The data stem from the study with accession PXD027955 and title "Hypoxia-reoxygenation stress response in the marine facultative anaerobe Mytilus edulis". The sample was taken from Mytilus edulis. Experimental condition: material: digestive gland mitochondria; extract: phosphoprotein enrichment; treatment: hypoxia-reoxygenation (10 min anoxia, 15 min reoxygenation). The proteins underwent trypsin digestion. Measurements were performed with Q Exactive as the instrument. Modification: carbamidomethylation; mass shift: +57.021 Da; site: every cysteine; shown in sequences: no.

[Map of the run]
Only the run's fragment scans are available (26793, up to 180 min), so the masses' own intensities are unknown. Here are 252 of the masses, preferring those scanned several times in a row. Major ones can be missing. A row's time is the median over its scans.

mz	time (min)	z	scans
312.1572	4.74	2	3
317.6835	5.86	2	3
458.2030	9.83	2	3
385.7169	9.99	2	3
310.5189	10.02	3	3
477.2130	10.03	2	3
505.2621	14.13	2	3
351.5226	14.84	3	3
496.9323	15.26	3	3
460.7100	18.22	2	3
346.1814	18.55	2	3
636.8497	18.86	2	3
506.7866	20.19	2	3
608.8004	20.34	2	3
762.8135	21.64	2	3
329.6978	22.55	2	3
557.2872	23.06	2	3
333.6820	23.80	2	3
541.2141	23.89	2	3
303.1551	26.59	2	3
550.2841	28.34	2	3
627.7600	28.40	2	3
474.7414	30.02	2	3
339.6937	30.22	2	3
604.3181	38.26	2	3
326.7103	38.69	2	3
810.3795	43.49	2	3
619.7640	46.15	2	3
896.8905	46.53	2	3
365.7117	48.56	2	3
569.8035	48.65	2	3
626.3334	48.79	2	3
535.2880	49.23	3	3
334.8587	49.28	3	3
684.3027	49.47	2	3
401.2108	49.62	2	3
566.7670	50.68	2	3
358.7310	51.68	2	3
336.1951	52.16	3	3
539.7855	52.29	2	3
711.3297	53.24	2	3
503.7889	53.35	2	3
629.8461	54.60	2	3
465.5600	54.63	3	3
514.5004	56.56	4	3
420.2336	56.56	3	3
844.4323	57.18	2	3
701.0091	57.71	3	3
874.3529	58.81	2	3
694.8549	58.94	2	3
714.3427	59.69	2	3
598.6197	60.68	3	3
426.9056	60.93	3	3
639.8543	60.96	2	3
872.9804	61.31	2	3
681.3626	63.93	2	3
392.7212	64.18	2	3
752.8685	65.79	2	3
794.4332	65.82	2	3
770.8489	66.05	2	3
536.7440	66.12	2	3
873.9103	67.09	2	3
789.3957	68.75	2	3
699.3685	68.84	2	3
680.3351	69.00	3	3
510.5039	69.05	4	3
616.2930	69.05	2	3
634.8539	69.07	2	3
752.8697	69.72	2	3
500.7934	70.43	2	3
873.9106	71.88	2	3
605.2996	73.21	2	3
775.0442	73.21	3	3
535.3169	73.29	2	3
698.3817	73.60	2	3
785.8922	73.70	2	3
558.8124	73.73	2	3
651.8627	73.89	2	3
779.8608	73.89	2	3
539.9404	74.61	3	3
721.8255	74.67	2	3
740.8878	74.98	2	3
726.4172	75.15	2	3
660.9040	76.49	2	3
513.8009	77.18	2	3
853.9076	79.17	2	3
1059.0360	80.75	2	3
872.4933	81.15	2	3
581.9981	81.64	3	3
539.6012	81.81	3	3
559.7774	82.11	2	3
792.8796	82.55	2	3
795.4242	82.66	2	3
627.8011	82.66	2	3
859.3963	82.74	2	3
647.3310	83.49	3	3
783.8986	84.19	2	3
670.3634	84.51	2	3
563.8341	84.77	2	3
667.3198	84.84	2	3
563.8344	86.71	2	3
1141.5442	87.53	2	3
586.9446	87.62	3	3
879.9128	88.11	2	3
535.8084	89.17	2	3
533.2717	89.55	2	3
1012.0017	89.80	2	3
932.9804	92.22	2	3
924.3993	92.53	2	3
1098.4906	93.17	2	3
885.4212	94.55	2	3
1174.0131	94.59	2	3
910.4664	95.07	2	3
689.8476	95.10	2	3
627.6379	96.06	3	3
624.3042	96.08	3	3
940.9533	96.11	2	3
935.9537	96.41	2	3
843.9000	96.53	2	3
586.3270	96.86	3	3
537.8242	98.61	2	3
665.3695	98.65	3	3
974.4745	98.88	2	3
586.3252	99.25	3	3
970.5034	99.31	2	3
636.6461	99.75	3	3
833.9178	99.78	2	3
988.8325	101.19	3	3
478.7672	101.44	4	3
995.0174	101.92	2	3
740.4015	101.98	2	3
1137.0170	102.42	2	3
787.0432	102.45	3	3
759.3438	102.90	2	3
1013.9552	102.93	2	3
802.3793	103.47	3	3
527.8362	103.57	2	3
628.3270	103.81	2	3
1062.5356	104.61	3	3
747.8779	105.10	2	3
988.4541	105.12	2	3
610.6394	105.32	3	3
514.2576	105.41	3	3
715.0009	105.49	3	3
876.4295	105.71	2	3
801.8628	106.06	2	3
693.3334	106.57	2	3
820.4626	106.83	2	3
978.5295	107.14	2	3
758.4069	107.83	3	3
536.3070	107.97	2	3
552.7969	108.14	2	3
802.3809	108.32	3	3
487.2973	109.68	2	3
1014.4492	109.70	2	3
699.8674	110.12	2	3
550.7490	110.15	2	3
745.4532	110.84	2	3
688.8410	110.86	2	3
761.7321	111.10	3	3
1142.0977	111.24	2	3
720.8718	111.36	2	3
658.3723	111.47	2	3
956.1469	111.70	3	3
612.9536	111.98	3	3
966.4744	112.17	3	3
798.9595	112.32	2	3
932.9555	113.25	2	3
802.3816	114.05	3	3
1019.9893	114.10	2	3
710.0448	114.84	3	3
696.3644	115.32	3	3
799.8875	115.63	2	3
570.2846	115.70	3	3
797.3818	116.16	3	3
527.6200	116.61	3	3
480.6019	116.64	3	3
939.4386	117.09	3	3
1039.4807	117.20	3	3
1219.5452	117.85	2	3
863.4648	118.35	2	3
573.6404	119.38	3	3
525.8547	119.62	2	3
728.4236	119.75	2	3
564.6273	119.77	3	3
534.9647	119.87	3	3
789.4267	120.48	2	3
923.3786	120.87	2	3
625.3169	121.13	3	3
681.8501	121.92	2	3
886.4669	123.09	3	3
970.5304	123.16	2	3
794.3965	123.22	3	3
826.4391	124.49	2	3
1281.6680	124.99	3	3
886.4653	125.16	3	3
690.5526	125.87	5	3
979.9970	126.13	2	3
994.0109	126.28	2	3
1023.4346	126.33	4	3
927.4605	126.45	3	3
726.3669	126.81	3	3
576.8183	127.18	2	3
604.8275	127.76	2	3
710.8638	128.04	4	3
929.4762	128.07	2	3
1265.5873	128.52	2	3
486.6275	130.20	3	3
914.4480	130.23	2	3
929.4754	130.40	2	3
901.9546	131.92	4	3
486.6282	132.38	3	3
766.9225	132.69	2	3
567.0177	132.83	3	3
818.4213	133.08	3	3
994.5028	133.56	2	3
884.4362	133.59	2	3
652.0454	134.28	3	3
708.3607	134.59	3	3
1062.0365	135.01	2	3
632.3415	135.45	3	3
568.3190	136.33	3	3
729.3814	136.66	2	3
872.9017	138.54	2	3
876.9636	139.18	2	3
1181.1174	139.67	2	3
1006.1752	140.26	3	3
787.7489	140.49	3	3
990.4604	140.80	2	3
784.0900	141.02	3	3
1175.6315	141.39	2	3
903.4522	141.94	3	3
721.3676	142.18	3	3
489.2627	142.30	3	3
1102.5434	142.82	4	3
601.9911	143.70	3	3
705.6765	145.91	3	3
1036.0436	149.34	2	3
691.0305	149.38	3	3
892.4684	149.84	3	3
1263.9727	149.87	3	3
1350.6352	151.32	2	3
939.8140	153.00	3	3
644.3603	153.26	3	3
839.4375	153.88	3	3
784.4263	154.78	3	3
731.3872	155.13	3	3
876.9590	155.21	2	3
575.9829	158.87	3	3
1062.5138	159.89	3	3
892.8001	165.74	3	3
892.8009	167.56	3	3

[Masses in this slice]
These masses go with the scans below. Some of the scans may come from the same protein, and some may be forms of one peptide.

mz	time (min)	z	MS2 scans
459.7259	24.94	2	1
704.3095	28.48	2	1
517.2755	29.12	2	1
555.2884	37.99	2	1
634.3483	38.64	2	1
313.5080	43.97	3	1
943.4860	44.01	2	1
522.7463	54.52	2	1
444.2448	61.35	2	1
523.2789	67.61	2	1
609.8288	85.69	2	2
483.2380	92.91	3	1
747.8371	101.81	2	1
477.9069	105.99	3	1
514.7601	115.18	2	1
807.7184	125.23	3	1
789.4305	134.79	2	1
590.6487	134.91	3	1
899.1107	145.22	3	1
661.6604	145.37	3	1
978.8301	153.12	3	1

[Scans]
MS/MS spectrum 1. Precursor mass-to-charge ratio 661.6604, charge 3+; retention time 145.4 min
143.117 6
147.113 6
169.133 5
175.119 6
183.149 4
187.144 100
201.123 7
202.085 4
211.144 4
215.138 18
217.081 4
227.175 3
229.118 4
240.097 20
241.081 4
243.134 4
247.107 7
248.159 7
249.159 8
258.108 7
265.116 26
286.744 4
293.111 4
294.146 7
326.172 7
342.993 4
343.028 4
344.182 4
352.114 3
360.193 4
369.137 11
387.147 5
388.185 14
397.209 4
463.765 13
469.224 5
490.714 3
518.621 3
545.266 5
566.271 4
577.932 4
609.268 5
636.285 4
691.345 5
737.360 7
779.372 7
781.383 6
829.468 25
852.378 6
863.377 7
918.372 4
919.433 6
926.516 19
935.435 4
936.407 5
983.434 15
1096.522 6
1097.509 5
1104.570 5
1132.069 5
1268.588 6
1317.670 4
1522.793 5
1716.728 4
What each peak is: y1 = 147.113 | a2 = 187.144 | b2 = 215.138 | y2 = 294.146 | b3-H2O = 326.172 | b3 = 344.182 | internal-EQE-H2O = 369.137 | internal-EQE = 387.147 | y4-CH4SO = 545.266 | y4 = 609.268 | y11^2 = 691.345 | y5 = 737.360 | y6 = 852.378 | y7-CH4SO = 919.433 | y7 = 983.434 | y8 = 1096.522 | y10 = 1268.588
Leading candidate: TIEQELTALMDKWEM[Oxidation]K selected as M+1
Reliability: firm

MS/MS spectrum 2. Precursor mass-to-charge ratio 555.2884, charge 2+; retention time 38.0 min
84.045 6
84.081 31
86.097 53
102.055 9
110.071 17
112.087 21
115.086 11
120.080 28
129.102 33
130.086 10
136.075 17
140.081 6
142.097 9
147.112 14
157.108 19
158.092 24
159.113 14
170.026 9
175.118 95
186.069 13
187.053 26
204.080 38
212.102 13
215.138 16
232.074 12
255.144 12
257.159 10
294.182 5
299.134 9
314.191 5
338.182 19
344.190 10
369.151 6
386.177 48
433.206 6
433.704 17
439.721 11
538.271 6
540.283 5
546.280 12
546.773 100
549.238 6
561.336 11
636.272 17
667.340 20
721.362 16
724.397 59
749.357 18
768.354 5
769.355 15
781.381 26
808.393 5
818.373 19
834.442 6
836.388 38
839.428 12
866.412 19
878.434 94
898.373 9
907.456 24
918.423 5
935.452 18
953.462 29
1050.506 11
What each peak is: Imm-L/I = 86.097 | Imm-R-NH3 = 112.087 | Imm-Y = 136.075 | y1-H2O = 157.108 | y1-NH3 = 158.092 | y1 = 175.118 | y2-NH3 = 257.159 | y3-NH3 = 344.190 | b3-NH3 = 369.151 | b3 = 386.177 | parent-H2O^2 = 546.280 | parent-NH3^2 = 546.773 | b4 = 549.238 | y5 = 561.336 | b5 = 636.272 | a6 = 721.362 | y6 = 724.397 | b6 = 749.357 | a7 = 808.393 | b7-H2O = 818.373 | b7 = 836.388 | y7 = 839.428 | a8 = 907.456 | b8-NH3 = 918.423 | b8 = 935.452 | y8 = 953.462
Leading candidate: RNDYSLSVR
Reliability: firm

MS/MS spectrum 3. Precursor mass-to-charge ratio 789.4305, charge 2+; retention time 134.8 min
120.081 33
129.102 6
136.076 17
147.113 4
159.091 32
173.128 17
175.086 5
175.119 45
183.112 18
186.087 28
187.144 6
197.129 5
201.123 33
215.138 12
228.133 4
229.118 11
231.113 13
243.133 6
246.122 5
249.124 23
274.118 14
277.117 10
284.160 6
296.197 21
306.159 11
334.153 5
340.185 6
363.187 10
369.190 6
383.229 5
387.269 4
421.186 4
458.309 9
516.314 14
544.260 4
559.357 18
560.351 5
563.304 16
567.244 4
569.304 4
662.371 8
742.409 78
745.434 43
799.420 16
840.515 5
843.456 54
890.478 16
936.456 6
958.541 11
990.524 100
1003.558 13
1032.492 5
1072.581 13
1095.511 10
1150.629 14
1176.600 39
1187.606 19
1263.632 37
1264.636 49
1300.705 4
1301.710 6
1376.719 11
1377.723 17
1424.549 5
What each peak is: Imm-F = 120.081 | y1-H2O = 129.102 | y1 = 147.113 | b2 = 186.087 | y3 = 363.187 | y5 = 563.304 | y6 = 662.371 | y8 = 890.478 | y9 = 1003.558 | y10 = 1150.629
Leading candidate: ANLEFIDIVSIDTK
Reliability: good

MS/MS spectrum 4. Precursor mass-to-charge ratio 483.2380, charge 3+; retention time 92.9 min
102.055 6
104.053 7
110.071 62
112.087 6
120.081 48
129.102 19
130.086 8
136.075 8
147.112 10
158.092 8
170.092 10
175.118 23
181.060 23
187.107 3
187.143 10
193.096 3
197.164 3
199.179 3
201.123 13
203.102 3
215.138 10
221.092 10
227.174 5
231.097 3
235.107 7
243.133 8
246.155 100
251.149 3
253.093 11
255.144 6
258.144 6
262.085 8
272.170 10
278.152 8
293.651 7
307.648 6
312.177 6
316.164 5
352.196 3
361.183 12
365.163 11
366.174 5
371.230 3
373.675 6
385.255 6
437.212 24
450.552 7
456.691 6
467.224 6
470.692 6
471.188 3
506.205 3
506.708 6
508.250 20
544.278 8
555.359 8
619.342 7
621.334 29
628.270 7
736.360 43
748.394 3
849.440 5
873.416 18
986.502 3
What each peak is: Imm-M = 104.053 | Imm-H = 110.071 | Imm-R-NH3 = 112.087 | Imm-F = 120.081 | y1-NH3 = 158.092 | y1 = 175.118 | internal-TL-CO = 187.143 | internal-VT = 201.123 | internal-TL = 215.138 | y2 = 246.155 | internal-LH = 251.149 | internal-HD = 253.093 | b2 = 262.085 | internal-TLH = 352.196 | y3 = 361.183 | internal-LHD = 366.174 | y7^2 = 437.212 | internal-TLHD = 467.224 | y4 = 508.250 | y9^2 = 544.278 | y5 = 621.334 | y6 = 736.360 | y7 = 873.416 | y8 = 986.502
Leading candidate: NM[Oxidation]VTLHDLFDAR
Reliability: firm
Probably co-isolated: KELLITEIEVMK [z=3] - y1 = 147.112 | b2 = 258.144 | y2 = 278.152 | b3 = 371.230 | y5 = 619.342 | y6 = 748.394 | y7 = 849.440

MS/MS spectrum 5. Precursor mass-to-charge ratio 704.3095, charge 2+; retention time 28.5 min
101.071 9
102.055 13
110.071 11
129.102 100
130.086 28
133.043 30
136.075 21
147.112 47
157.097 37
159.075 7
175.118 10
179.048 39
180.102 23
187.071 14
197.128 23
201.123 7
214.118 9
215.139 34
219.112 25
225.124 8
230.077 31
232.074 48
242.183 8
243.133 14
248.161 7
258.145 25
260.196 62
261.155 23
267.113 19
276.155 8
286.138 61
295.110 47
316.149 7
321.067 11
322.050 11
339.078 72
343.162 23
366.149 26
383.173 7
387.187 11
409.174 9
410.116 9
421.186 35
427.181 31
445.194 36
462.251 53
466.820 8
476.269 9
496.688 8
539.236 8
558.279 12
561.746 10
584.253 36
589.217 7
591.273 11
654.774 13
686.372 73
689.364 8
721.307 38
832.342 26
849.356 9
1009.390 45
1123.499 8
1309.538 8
What each peak is: Imm-Q = 101.071 | Imm-E = 102.055 | Imm-H = 110.071 | a2 = 129.102 | y1-NH3 = 130.086 | Imm-C(cam) = 133.043 | Imm-Y = 136.075 | y1 = 147.112 | b2 = 157.097 | a3 = 258.145 | y2 = 261.155 | b3 = 286.138 | y3 = 421.186 | y7-NH3^2 = 496.688 | internal-LCQH = 539.236 | y8^2 = 561.746 | y4 = 584.253 | internal-CQHY = 589.217 | y10^2 = 654.774 | y5 = 721.307 | y6-NH3 = 832.342 | y6 = 849.356 | y7 = 1009.390
Leading candidate: VGELCQHYCNK
Reliability: firm

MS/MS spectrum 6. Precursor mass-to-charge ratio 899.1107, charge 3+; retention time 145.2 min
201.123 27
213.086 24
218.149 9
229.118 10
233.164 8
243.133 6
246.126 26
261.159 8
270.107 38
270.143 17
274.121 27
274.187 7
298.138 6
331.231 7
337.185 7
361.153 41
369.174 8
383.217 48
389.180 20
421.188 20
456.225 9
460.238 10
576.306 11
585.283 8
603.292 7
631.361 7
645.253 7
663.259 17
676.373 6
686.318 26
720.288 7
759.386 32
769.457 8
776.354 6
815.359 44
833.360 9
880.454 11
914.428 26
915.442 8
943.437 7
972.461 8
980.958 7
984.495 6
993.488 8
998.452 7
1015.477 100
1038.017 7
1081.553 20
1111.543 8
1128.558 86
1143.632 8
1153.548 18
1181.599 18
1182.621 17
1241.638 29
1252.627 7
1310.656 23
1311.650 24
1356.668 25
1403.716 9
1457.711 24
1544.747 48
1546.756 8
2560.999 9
What each peak is: b2 = 201.123 | internal-PD = 213.086 | internal-DI = 229.118 | internal-LF-CO = 233.164 | internal-LC-CO = 246.126 | internal-LF = 261.159 | internal-GPD = 270.107 | internal-LC = 274.121 | b3 = 361.153 | y3 = 383.217 | internal-CLF = 421.188 | b4-H2O = 456.225 | b5-H2O = 603.292 | internal-PDFSTD = 663.259 | y6 = 686.318 | y7 = 815.359 | y8 = 914.428 | y17-H2O^2 = 943.437 | y18^2 = 980.958 | y9-NH3 = 998.452 | y9 = 1015.477 | y10-NH3 = 1111.543 | y10 = 1128.558 | y11 = 1241.638 | y12 = 1356.668 | y13 = 1457.711 | y14 = 1544.747
Leading candidate: SLCLFLGPDFSTDIITVETSDHAR selected as M+1
Reliability: firm

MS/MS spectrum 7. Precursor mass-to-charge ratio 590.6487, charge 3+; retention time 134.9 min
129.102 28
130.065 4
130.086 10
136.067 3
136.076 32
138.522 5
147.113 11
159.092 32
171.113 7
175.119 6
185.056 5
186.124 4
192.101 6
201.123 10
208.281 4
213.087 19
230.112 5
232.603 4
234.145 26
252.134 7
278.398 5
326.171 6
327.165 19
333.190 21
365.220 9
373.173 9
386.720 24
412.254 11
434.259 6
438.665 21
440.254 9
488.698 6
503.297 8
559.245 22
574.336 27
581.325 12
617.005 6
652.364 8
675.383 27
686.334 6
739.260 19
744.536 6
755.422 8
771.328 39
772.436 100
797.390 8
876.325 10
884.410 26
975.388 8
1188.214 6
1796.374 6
What each peak is: y1-H2O = 129.102 | y1-NH3 = 130.086 | y1 = 147.113 | Imm-W = 159.092 | internal-GL = 171.113 | internal-PD = 213.087 | internal-TAG = 230.112 | internal-PDL = 326.171 | internal-PTAG = 327.165 | y2 = 333.190 | b3 = 373.173 | y7^2 = 386.720 | y8-H2O^2 = 434.259 | y4 = 503.297 | b4 = 559.245 | y5 = 574.336 | y6 = 675.383 | y7-NH3 = 755.422 | b6 = 771.328 | y7 = 772.436 | b7 = 884.410
Leading candidate: DKEWPDLLPTAGLWK selected as M+1
Reliability: firm

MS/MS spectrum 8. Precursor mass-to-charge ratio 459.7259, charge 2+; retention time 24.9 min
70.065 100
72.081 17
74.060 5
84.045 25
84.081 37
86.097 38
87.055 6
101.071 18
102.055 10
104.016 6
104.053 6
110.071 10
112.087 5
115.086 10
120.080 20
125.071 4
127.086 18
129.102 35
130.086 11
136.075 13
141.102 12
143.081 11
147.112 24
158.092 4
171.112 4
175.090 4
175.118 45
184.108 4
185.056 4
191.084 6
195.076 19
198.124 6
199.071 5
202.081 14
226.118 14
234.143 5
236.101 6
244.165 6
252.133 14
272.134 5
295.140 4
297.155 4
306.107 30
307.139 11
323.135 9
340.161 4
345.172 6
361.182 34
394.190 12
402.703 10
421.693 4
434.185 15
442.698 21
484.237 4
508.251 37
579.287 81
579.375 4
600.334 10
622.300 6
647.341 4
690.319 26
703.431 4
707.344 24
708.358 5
What each peak is: Imm-P = 70.065 | Imm-E-H2O = 84.045 | a1 = 87.055 | Imm-Q = 101.071 | Imm-E = 102.055 | Imm-R-NH3 = 112.087 | Imm-F = 120.080 | y1-NH3 = 158.092 | y1 = 175.118 | a2 = 184.108 | b2-NH3 = 195.076 | internal-PQ-CO = 198.124 | internal-PQ = 226.118 | internal-PQA = 297.155 | b3-NH3 = 323.135 | b3 = 340.161 | y6-H2O^2 = 345.172 | y3 = 361.182 | y7-NH3^2 = 394.190 | y7^2 = 402.703 | y4 = 508.251 | y5 = 579.287 | y6-NH3 = 690.319 | y6 = 707.344
Leading candidate: NPQAFGER
Reliability: firm

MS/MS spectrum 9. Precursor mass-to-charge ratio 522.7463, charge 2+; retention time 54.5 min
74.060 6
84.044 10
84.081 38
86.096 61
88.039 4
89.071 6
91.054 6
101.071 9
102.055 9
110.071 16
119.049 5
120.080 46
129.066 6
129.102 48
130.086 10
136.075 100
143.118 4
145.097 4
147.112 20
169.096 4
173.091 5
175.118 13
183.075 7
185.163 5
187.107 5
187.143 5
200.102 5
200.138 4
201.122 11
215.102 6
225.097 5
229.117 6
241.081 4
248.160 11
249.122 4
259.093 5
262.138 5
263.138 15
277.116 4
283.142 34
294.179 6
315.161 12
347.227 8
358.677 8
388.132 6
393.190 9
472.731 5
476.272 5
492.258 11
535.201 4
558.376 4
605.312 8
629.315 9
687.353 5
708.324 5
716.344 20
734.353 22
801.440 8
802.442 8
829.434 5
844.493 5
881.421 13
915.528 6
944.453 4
What each peak is: Imm-T = 74.060 | Imm-E-H2O = 84.044 | Imm-K-NH3 = 84.081 | Imm-E = 102.055 | Imm-F = 120.080 | y1-H2O = 129.102 | y1-NH3 = 130.086 | Imm-Y = 136.075 | y1 = 147.112 | y2 = 248.160 | a2 = 283.142 | y3 = 347.227 | y6-H2O^2 = 358.677 | internal-EEE = 388.132 | y4 = 476.272 | internal-FEEE = 535.201 | y5 = 605.312 | y6-H2O = 716.344 | y6 = 734.353 | y7 = 881.421
Leading candidate: YFEEEVTK
Reliability: firm
Probably co-isolated: VDLSHVSMR [z=2] - y1 = 175.118 | b2 = 215.102 | y3 = 393.190 | y4 = 492.258 | y5 = 629.315 | y7 = 829.434 | y8 = 944.453

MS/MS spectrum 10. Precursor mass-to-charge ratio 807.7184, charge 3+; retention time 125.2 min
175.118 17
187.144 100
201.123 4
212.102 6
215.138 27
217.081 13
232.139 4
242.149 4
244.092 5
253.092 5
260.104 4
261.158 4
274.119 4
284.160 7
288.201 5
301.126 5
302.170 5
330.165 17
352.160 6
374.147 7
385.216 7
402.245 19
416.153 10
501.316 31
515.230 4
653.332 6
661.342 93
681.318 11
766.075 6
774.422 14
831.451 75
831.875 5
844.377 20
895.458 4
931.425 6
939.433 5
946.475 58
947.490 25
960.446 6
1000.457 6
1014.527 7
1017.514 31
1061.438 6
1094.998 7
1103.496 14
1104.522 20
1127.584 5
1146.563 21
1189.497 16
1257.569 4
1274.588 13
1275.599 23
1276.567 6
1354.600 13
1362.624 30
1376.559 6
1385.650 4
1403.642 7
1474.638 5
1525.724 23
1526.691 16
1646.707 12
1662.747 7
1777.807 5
What each peak is: y1 = 175.118 | a2 = 187.144 | internal-LS = 201.123 | b2 = 215.138 | internal-SE = 217.081 | internal-ADG = 244.092 | internal-DH = 253.092 | internal-CV = 260.104 | internal-LC = 274.119 | b3-H2O = 284.160 | y2 = 288.201 | internal-HY = 301.126 | b3 = 302.170 | internal-LSE = 330.165 | internal-VDH = 352.160 | internal-CVN = 374.147 | y3-NH3 = 385.216 | y3 = 402.245 | internal-DHY = 416.153 | y4 = 501.316 | y5 = 661.342 | y6 = 774.422 | y7 = 831.451 | y14^2 = 831.875 | b8 = 895.458 | y8 = 946.475 | y9 = 1017.514 | y19-NH3^2 = 1094.998 | y19^2 = 1103.496 | y10 = 1146.563 | y11-H2O = 1257.569 | b11 = 1274.588 | y11 = 1275.599 | y12 = 1362.624 | b12 = 1403.642 | b15 = 1646.707 | y14 = 1662.747 | y15 = 1777.807
Leading candidate: TLSELVDHYSEEADGLCVNLR selected as M+1
Reliability: firm

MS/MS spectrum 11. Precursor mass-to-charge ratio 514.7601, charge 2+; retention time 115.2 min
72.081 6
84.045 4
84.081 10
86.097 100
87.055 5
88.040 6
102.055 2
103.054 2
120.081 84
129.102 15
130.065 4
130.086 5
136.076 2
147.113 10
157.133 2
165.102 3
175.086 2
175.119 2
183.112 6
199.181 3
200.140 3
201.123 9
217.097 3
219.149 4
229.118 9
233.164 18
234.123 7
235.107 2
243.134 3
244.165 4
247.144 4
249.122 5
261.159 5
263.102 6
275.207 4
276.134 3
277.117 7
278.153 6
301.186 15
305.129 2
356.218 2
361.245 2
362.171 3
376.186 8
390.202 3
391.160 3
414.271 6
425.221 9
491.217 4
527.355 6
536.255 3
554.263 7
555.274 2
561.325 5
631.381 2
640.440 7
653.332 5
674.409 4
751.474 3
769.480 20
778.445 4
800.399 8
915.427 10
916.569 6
What each peak is: Imm-V = 72.081 | Imm-E-H2O = 84.045 | Imm-K-NH3 = 84.081 | Imm-L/I = 86.097 | Imm-D = 88.040 | Imm-E = 102.055 | Imm-F = 120.081 | y1-H2O = 129.102 | y1-NH3 = 130.086 | y1 = 147.113 | a2 = 201.123 | internal-FV-CO = 219.149 | b2 = 229.118 | internal-DF-CO = 235.107 | internal-FV = 247.144 | internal-EF-CO = 249.122 | internal-DF = 263.102 | internal-EF = 277.117 | y2 = 278.153 | internal-DFV = 362.171 | b3 = 376.186 | y3 = 425.221 | y4-H2O = 536.255 | y4 = 554.263 | y5 = 653.332 | y6 = 800.399 | y7 = 915.427
Leading candidate: IDFVEFMK
Reliability: firm

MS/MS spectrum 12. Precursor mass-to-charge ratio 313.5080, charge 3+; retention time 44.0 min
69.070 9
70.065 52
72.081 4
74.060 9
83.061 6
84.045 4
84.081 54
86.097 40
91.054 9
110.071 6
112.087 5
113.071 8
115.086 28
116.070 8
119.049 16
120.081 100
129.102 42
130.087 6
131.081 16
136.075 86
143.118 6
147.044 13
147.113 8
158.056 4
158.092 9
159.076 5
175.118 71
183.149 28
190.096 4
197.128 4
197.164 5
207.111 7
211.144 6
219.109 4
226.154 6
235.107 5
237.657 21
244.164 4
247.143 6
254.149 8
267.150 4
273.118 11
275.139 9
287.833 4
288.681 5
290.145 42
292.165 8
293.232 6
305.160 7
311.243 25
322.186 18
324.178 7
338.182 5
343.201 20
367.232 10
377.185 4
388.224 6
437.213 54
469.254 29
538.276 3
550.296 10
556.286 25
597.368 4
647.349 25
What each peak is: Imm-P = 70.065 | Imm-K-NH3 = 84.081 | Imm-L/I = 86.097 | Imm-R-NH3 = 112.087 | Imm-F = 120.081 | Imm-Y = 136.075 | y1-NH3 = 158.092 | y1 = 175.118 | internal-PI-CO = 183.149 | internal-PI = 211.144 | y3^2 = 219.109 | internal-KP = 226.154 | y2-NH3 = 273.118 | b2-NH3 = 275.139 | y2 = 290.145 | b2 = 292.165 | y5^2 = 324.178 | y6^2 = 388.224 | y3 = 437.213 | y4 = 550.296 | y5 = 647.349
Leading candidate: YKPIFDR
Reliability: firm

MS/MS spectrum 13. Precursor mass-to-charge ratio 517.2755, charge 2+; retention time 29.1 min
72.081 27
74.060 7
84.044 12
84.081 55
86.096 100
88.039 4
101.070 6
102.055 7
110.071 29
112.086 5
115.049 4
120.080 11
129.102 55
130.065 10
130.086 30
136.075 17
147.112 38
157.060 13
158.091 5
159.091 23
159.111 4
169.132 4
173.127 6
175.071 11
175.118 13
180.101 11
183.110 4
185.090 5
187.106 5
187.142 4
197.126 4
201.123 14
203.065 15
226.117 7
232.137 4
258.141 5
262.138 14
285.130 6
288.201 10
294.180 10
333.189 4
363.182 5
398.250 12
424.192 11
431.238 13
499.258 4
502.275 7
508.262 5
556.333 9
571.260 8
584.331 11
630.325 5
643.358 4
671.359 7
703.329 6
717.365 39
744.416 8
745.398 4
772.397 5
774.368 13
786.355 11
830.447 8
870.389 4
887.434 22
What each peak is: Imm-T = 74.060 | Imm-Q-NH3 = 84.044 | Imm-K-NH3 = 84.081 | Imm-L/I = 86.096 | Imm-D = 88.039 | Imm-Q = 101.070 | Imm-R-NH3 = 112.086 | y1-H2O = 129.102 | y1-NH3 = 130.086 | y1 = 147.112 | Imm-W = 159.091 | y2 = 262.138 | y3 = 363.182 | b3 = 398.250 | parent-H2O^2 = 508.262 | a4 = 556.333 | b4 = 584.331 | b5 = 671.359 | a6 = 744.416 | b6 = 772.397 | b7 = 887.434
Leading candidate: RLQWSTDK
Reliability: firm

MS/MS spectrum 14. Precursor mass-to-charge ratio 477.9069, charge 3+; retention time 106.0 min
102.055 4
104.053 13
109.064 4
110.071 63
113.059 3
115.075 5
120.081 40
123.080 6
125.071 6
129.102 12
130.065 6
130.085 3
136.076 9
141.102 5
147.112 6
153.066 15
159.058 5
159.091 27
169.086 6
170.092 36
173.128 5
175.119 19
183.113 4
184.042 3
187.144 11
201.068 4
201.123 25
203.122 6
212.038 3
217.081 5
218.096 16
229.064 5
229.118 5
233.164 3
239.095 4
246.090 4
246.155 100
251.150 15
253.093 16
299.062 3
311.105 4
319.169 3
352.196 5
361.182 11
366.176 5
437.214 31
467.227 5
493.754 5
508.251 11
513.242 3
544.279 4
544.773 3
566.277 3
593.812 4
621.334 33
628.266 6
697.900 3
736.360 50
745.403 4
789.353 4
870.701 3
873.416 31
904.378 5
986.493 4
Against scan 4, the neutral mass is about 15.99 Da lighter. Shared peaks include scan 4's y2, y3, y4, y5, y6, y7, y7^2 and y9^2. Shifted by that mass: that scan's b2 to 246.090.
What each peak is: Imm-M = 104.053 | Imm-H = 110.071 | Imm-F = 120.081 | internal-VT-CO = 173.128 | y1 = 175.119 | internal-VT-H2O = 183.113 | internal-VT = 201.123 | a2 = 218.096 | b2-NH3 = 229.064 | internal-DL = 229.118 | b2 = 246.090 | y2 = 246.155 | internal-LH = 251.150 | internal-HD = 253.093 | internal-TLH = 352.196 | y3 = 361.182 | internal-LHD = 366.176 | y7^2 = 437.214 | internal-TLHD = 467.227 | y8^2 = 493.754 | y4 = 508.251 | internal-HDLF = 513.242 | y9^2 = 544.279 | y10^2 = 593.812 | y5 = 621.334 | y6 = 736.360 | y7 = 873.416
Leading candidate: NMVTLHDLFDAR
Reliability: firm

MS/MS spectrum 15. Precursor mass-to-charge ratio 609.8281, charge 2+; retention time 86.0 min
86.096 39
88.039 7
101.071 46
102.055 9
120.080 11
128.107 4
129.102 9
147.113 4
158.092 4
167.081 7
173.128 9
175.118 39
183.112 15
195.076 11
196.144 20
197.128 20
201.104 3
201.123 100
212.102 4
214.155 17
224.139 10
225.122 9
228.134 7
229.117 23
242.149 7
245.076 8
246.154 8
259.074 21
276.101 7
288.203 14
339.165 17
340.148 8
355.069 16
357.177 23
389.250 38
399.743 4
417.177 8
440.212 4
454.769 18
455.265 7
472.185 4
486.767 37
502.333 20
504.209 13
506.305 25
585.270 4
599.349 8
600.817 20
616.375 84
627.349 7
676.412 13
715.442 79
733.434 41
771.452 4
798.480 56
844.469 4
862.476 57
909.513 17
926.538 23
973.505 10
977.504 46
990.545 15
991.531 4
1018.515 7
What each peak is: Imm-L/I = 86.096 | Imm-D = 88.039 | a1 = 101.071 | Imm-E = 102.055 | Imm-F = 120.080 | y1-NH3 = 158.092 | y1 = 175.118 | a2 = 214.155 | b2-H2O = 224.139 | b2-NH3 = 225.122 | internal-GGI = 228.134 | b2 = 242.149 | y2 = 246.154 | b3-H2O = 339.165 | b3-NH3 = 340.148 | b3 = 357.177 | y4 = 506.305 | parent-H2O^2 = 600.817 | y6 = 676.412 | y7 = 733.434 | y8-H2O = 844.469 | y8 = 862.476 | b9 = 973.505 | y9 = 977.504
Leading candidate: QLDEGGIFIAR
Reliability: firm
Probably co-isolated: DLQM[Oxidation]VNITLR [z=2] - b2 = 229.117 | y2 = 288.203 | y3 = 389.250 | y4 = 502.333 | b4 = 504.209 | y5 = 616.375 | y6 = 715.442

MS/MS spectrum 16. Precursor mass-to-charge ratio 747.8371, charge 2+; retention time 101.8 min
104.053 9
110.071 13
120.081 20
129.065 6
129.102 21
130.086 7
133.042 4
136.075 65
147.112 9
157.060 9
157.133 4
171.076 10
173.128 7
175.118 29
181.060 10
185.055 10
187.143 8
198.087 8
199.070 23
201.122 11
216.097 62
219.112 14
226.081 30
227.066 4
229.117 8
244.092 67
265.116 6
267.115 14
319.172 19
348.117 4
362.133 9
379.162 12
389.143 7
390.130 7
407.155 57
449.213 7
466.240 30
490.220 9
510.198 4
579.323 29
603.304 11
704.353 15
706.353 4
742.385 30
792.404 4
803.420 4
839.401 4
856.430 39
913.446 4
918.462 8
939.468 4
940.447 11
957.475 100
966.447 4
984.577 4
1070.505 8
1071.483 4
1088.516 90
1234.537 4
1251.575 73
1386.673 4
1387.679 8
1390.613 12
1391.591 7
What each peak is: Imm-M = 104.053 | Imm-F = 120.081 | Imm-Y = 136.075 | y1 = 175.118 | a2 = 216.097 | b2-H2O = 226.081 | b2-NH3 = 227.066 | b2 = 244.092 | y3 = 319.172 | a3 = 379.162 | b3-H2O = 389.143 | b3-NH3 = 390.130 | b3 = 407.155 | y4-NH3 = 449.213 | y4 = 466.240 | internal-YMTN = 510.198 | y5 = 579.323 | y6 = 742.385 | y7-NH3 = 839.401 | y7 = 856.430 | y8-H2O = 939.468 | y8-NH3 = 940.447 | y8 = 957.475 | y9-H2O = 1070.505 | y9-NH3 = 1071.483 | y9 = 1088.516 | y10 = 1251.575
Leading candidate: NEYMTNYLFGSR
Reliability: firm

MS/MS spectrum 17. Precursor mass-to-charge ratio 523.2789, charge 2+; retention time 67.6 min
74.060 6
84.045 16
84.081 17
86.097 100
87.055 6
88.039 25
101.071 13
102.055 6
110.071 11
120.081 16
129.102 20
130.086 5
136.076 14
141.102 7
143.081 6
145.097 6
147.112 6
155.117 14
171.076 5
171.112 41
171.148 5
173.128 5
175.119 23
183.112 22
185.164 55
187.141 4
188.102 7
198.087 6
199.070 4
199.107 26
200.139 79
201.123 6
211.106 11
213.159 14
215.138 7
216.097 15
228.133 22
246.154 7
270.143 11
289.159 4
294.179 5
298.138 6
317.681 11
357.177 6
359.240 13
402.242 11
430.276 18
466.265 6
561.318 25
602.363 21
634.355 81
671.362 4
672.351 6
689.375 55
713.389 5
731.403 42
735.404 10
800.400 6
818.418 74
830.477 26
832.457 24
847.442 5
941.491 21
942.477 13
What each peak is: Imm-E-H2O = 84.045 | Imm-L/I = 86.097 | a1 = 87.055 | Imm-Q = 101.071 | Imm-E = 102.055 | y1 = 175.119 | a2 = 200.139 | b2-NH3 = 211.106 | b2 = 228.133 | y2 = 246.154 | b3 = 357.177 | y3 = 359.240 | y4 = 430.276 | y5 = 561.318 | y6-NH3 = 672.351 | y6 = 689.375 | b7 = 800.400 | y7 = 818.418
Leading candidate: NLEQMALAR
Reliability: firm

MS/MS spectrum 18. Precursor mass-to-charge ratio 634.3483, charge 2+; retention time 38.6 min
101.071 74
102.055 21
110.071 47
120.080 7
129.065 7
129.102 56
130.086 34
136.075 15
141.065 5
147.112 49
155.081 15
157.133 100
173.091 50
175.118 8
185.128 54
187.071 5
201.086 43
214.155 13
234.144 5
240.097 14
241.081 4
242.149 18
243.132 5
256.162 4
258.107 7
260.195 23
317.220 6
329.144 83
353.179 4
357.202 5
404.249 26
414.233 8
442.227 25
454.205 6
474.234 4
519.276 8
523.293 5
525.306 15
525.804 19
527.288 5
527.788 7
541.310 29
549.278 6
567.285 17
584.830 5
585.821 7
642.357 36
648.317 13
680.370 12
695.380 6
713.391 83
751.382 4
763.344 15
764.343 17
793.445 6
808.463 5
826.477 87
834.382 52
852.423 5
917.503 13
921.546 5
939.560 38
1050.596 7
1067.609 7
What each peak is: Imm-Q = 101.071 | Imm-E = 102.055 | Imm-H = 110.071 | y1-H2O = 129.102 | y1-NH3 = 130.086 | y1 = 147.112 | internal-LA-CO = 157.133 | a2 = 173.091 | internal-LA = 185.128 | b2 = 201.086 | internal-QL-CO = 214.155 | internal-EQ-H2O = 240.097 | internal-QL = 242.149 | internal-EQ = 258.107 | y2 = 260.195 | y3 = 317.220 | b3 = 329.144 | y7^2 = 357.202 | y4 = 404.249 | a4 = 414.233 | b4 = 442.227 | y5-H2O = 523.293 | y10-H2O^2 = 525.306 | y10-NH3^2 = 525.804 | y5 = 541.310 | y6 = 642.357 | y7-H2O = 695.380 | y7 = 713.391 | y8-H2O = 808.463 | y8 = 826.477 | y9-H2O = 921.546 | y9 = 939.560 | y10-NH3 = 1050.596 | y10 = 1067.609
Leading candidate: AEQLLATHSGIK
Reliability: good

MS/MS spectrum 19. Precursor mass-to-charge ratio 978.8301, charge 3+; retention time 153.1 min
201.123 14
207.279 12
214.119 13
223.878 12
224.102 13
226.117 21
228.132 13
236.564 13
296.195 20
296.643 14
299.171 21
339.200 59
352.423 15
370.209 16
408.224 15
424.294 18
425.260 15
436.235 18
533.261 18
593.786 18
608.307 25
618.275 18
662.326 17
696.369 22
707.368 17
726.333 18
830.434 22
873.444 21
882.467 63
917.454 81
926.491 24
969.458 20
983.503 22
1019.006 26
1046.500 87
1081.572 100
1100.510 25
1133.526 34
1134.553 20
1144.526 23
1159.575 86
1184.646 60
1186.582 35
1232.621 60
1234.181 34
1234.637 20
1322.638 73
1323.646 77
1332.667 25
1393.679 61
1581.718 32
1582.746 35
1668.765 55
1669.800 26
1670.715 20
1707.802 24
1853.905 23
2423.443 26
What each peak is: internal-PQ = 226.117 | b3 = 339.200 | y3 = 425.260 | y6 = 830.434 | b8 = 882.467 | y7 = 917.454 | y8 = 1046.500 | b10 = 1081.572 | y9 = 1159.575 | y10 = 1322.638 | y10 isotope = 1323.646 | y11 = 1393.679 | y13 = 1581.718 | y14 = 1668.765
Leading candidate: LPQLIDMAAQIASGMAYLESQNYIHR selected as M+1
Reliability: good

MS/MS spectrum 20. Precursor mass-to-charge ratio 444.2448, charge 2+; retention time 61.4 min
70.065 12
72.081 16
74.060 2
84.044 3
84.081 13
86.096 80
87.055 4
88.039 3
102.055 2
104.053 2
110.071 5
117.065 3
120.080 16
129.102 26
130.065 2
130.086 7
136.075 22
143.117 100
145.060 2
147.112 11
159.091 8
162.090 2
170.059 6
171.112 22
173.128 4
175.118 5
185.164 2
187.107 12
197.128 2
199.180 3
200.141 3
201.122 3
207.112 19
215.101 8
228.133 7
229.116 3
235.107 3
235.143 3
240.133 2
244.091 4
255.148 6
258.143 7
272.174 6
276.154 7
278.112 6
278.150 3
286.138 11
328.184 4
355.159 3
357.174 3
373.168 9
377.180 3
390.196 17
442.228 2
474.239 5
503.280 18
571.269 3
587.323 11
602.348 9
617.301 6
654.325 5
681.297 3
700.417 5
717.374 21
What each peak is: Imm-V = 72.081 | Imm-E-H2O = 84.044 | Imm-K-NH3 = 84.081 | Imm-L/I = 86.096 | Imm-N = 87.055 | Imm-D = 88.039 | Imm-E = 102.055 | y1-H2O = 129.102 | y1-NH3 = 130.086 | a2 = 143.117 | y1 = 147.112 | b2 = 171.112 | internal-DV-CO = 187.107 | internal-LD-CO = 201.122 | internal-DV = 215.101 | internal-LN = 228.133 | internal-LD = 229.116 | internal-NE = 244.091 | a3 = 258.143 | y2 = 276.154 | b3 = 286.138 | internal-LDV = 328.184 | internal-LNE = 357.174 | y3-NH3 = 373.168 | y3 = 390.196 | internal-DVLN = 442.228 | y4 = 503.280 | y5 = 602.348 | y6 = 717.374
Leading candidate: GLDVLNEK
Reliability: firm

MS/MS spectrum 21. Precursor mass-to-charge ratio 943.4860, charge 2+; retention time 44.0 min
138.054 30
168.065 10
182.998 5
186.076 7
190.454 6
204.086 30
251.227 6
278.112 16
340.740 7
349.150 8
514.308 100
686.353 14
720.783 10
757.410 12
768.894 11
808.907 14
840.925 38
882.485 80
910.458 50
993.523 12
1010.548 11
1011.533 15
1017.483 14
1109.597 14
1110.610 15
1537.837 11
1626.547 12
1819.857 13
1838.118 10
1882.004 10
What each peak is: b2 = 278.112 | b3 = 349.150 | y4 = 514.308 | y6 = 686.353 | y8 = 882.485 | y9-NH3 = 993.523 | y9 = 1010.548 | y10 = 1109.597 | y10 isotope = 1110.610
Leading candidate: YNAPTTQVQPVGDPNKR selected as M+1
Reliability: good

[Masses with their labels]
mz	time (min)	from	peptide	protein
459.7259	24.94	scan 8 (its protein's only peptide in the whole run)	NPQAFGER	MVP (A0A8S3PPQ6) (rests on one peptide)
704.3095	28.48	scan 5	VGELCQHYCNK	T-complex protein 1 subunit theta (A0A8S3RFK0)
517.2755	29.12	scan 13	RLQWSTDK	Neurotransmitter-gated ion-channel ligand-binding domain-containing protein (A0A8S3RPW3)
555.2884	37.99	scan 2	RNDYSLSVR	Tyrosine-protein kinase (A0A8S3VDI7)
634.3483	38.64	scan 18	AEQLLATHSGIK	Pentatricopeptide repeat-containing protein (A0A8S3QDA2)
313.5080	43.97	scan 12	YKPIFDR	RHBDL1_2_3 (A0A8S3U9E9)
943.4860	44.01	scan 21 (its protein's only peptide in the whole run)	YNAPTTQVQPVGDPNKR selected as M+1	SPAG9 (A0A8S3RA38) (rests on one peptide)
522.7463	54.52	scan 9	YFEEEVTK	RHBDL1_2_3 (A0A8S3U9E9)
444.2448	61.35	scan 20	GLDVLNEK	Dystrophin, isoforms A/C/F/G/H,Dystrophin-related protein 2,Utrophin,Dystrophin,Dystrophin, isoform E,Dystrophin, isoform B,Dystrophin, isoform D (A0A8S3QP07)
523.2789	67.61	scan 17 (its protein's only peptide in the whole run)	NLEQMALAR	Endonuclease (A0A8S3SQ46) (rests on one peptide)
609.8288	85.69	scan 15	QLDEGGIFIAR	Tyrosine-protein kinase (A0A8S3VDI7)
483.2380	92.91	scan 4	NM[Oxidation]VTLHDLFDAR	RP-S2 (A0A8S3TYX1)
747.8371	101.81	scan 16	NEYMTNYLFGSR	RP-S2 (A0A8S3TYX1)
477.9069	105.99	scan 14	NMVTLHDLFDAR	RP-S2 (A0A8S3TYX1)
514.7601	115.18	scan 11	IDFVEFMK	RHBDL1_2_3 (A0A8S3U9E9)
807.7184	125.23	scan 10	TLSELVDHYSEEADGLCVNLR selected as M+1	Tyrosine-protein kinase (A0A8S3VDI7)
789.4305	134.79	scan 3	ANLEFIDIVSIDTK	Neurotransmitter-gated ion-channel ligand-binding domain-containing protein (A0A8S3RPW3)
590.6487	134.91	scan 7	DKEWPDLLPTAGLWK selected as M+1	Pentatricopeptide repeat-containing protein (A0A8S3QDA2)
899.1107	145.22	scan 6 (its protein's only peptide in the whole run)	SLCLFLGPDFSTDIITVETSDHAR selected as M+1	MVP (A0A8S3PPQ6) (rests on one peptide)
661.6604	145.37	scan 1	TIEQELTALMDKWEM[Oxidation]K selected as M+1	Pentatricopeptide repeat-containing protein (A0A8S3QDA2)
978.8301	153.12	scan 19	LPQLIDMAAQIASGMAYLESQNYIHR selected as M+1	Tyrosine-protein kinase (A0A8S3VDI7)

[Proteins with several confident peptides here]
- Scans 1, 7 and 18: 3 peptides of Pentatricopeptide repeat-containing protein (MEDL_7014, A0A8S3QDA2). These scans cover residues 135-150, 270-284 and 295-306 of its 428 residues.
- Scans 2, 10, 15 and 19: 4 peptides of Tyrosine-protein kinase (MEDL_67357, A0A8S3VDI7). These scans cover residues 171-179, 191-201, 207-227 and 349-374 of its 523 residues.
- Scans 3 and 13: 2 peptides of Neurotransmitter-gated ion-channel ligand-binding domain-containing protein (MEDL_24482, A0A8S3RPW3). These scans cover residues 52-65 and 83-90 of its 280 residues.
- Scans 4, 14 and 16: 2 peptides of RP-S2 (MEDL_49016, A0A8S3TYX1). These scans cover residues 89-100 and 111-122 of its 251 residues.
- Scans 6 and 8: 2 peptides of MVP (MEDL_1334, A0A8S3PPQ6). These scans cover residues 75-82 and 155-178 of its 480 residues.
- Scans 9, 11 and 12: 3 peptides of RHBDL1_2_3 (MEDL_54629, A0A8S3U9E9). These scans cover residues 207-213, 257-264 and 485-492 of its 561 residues.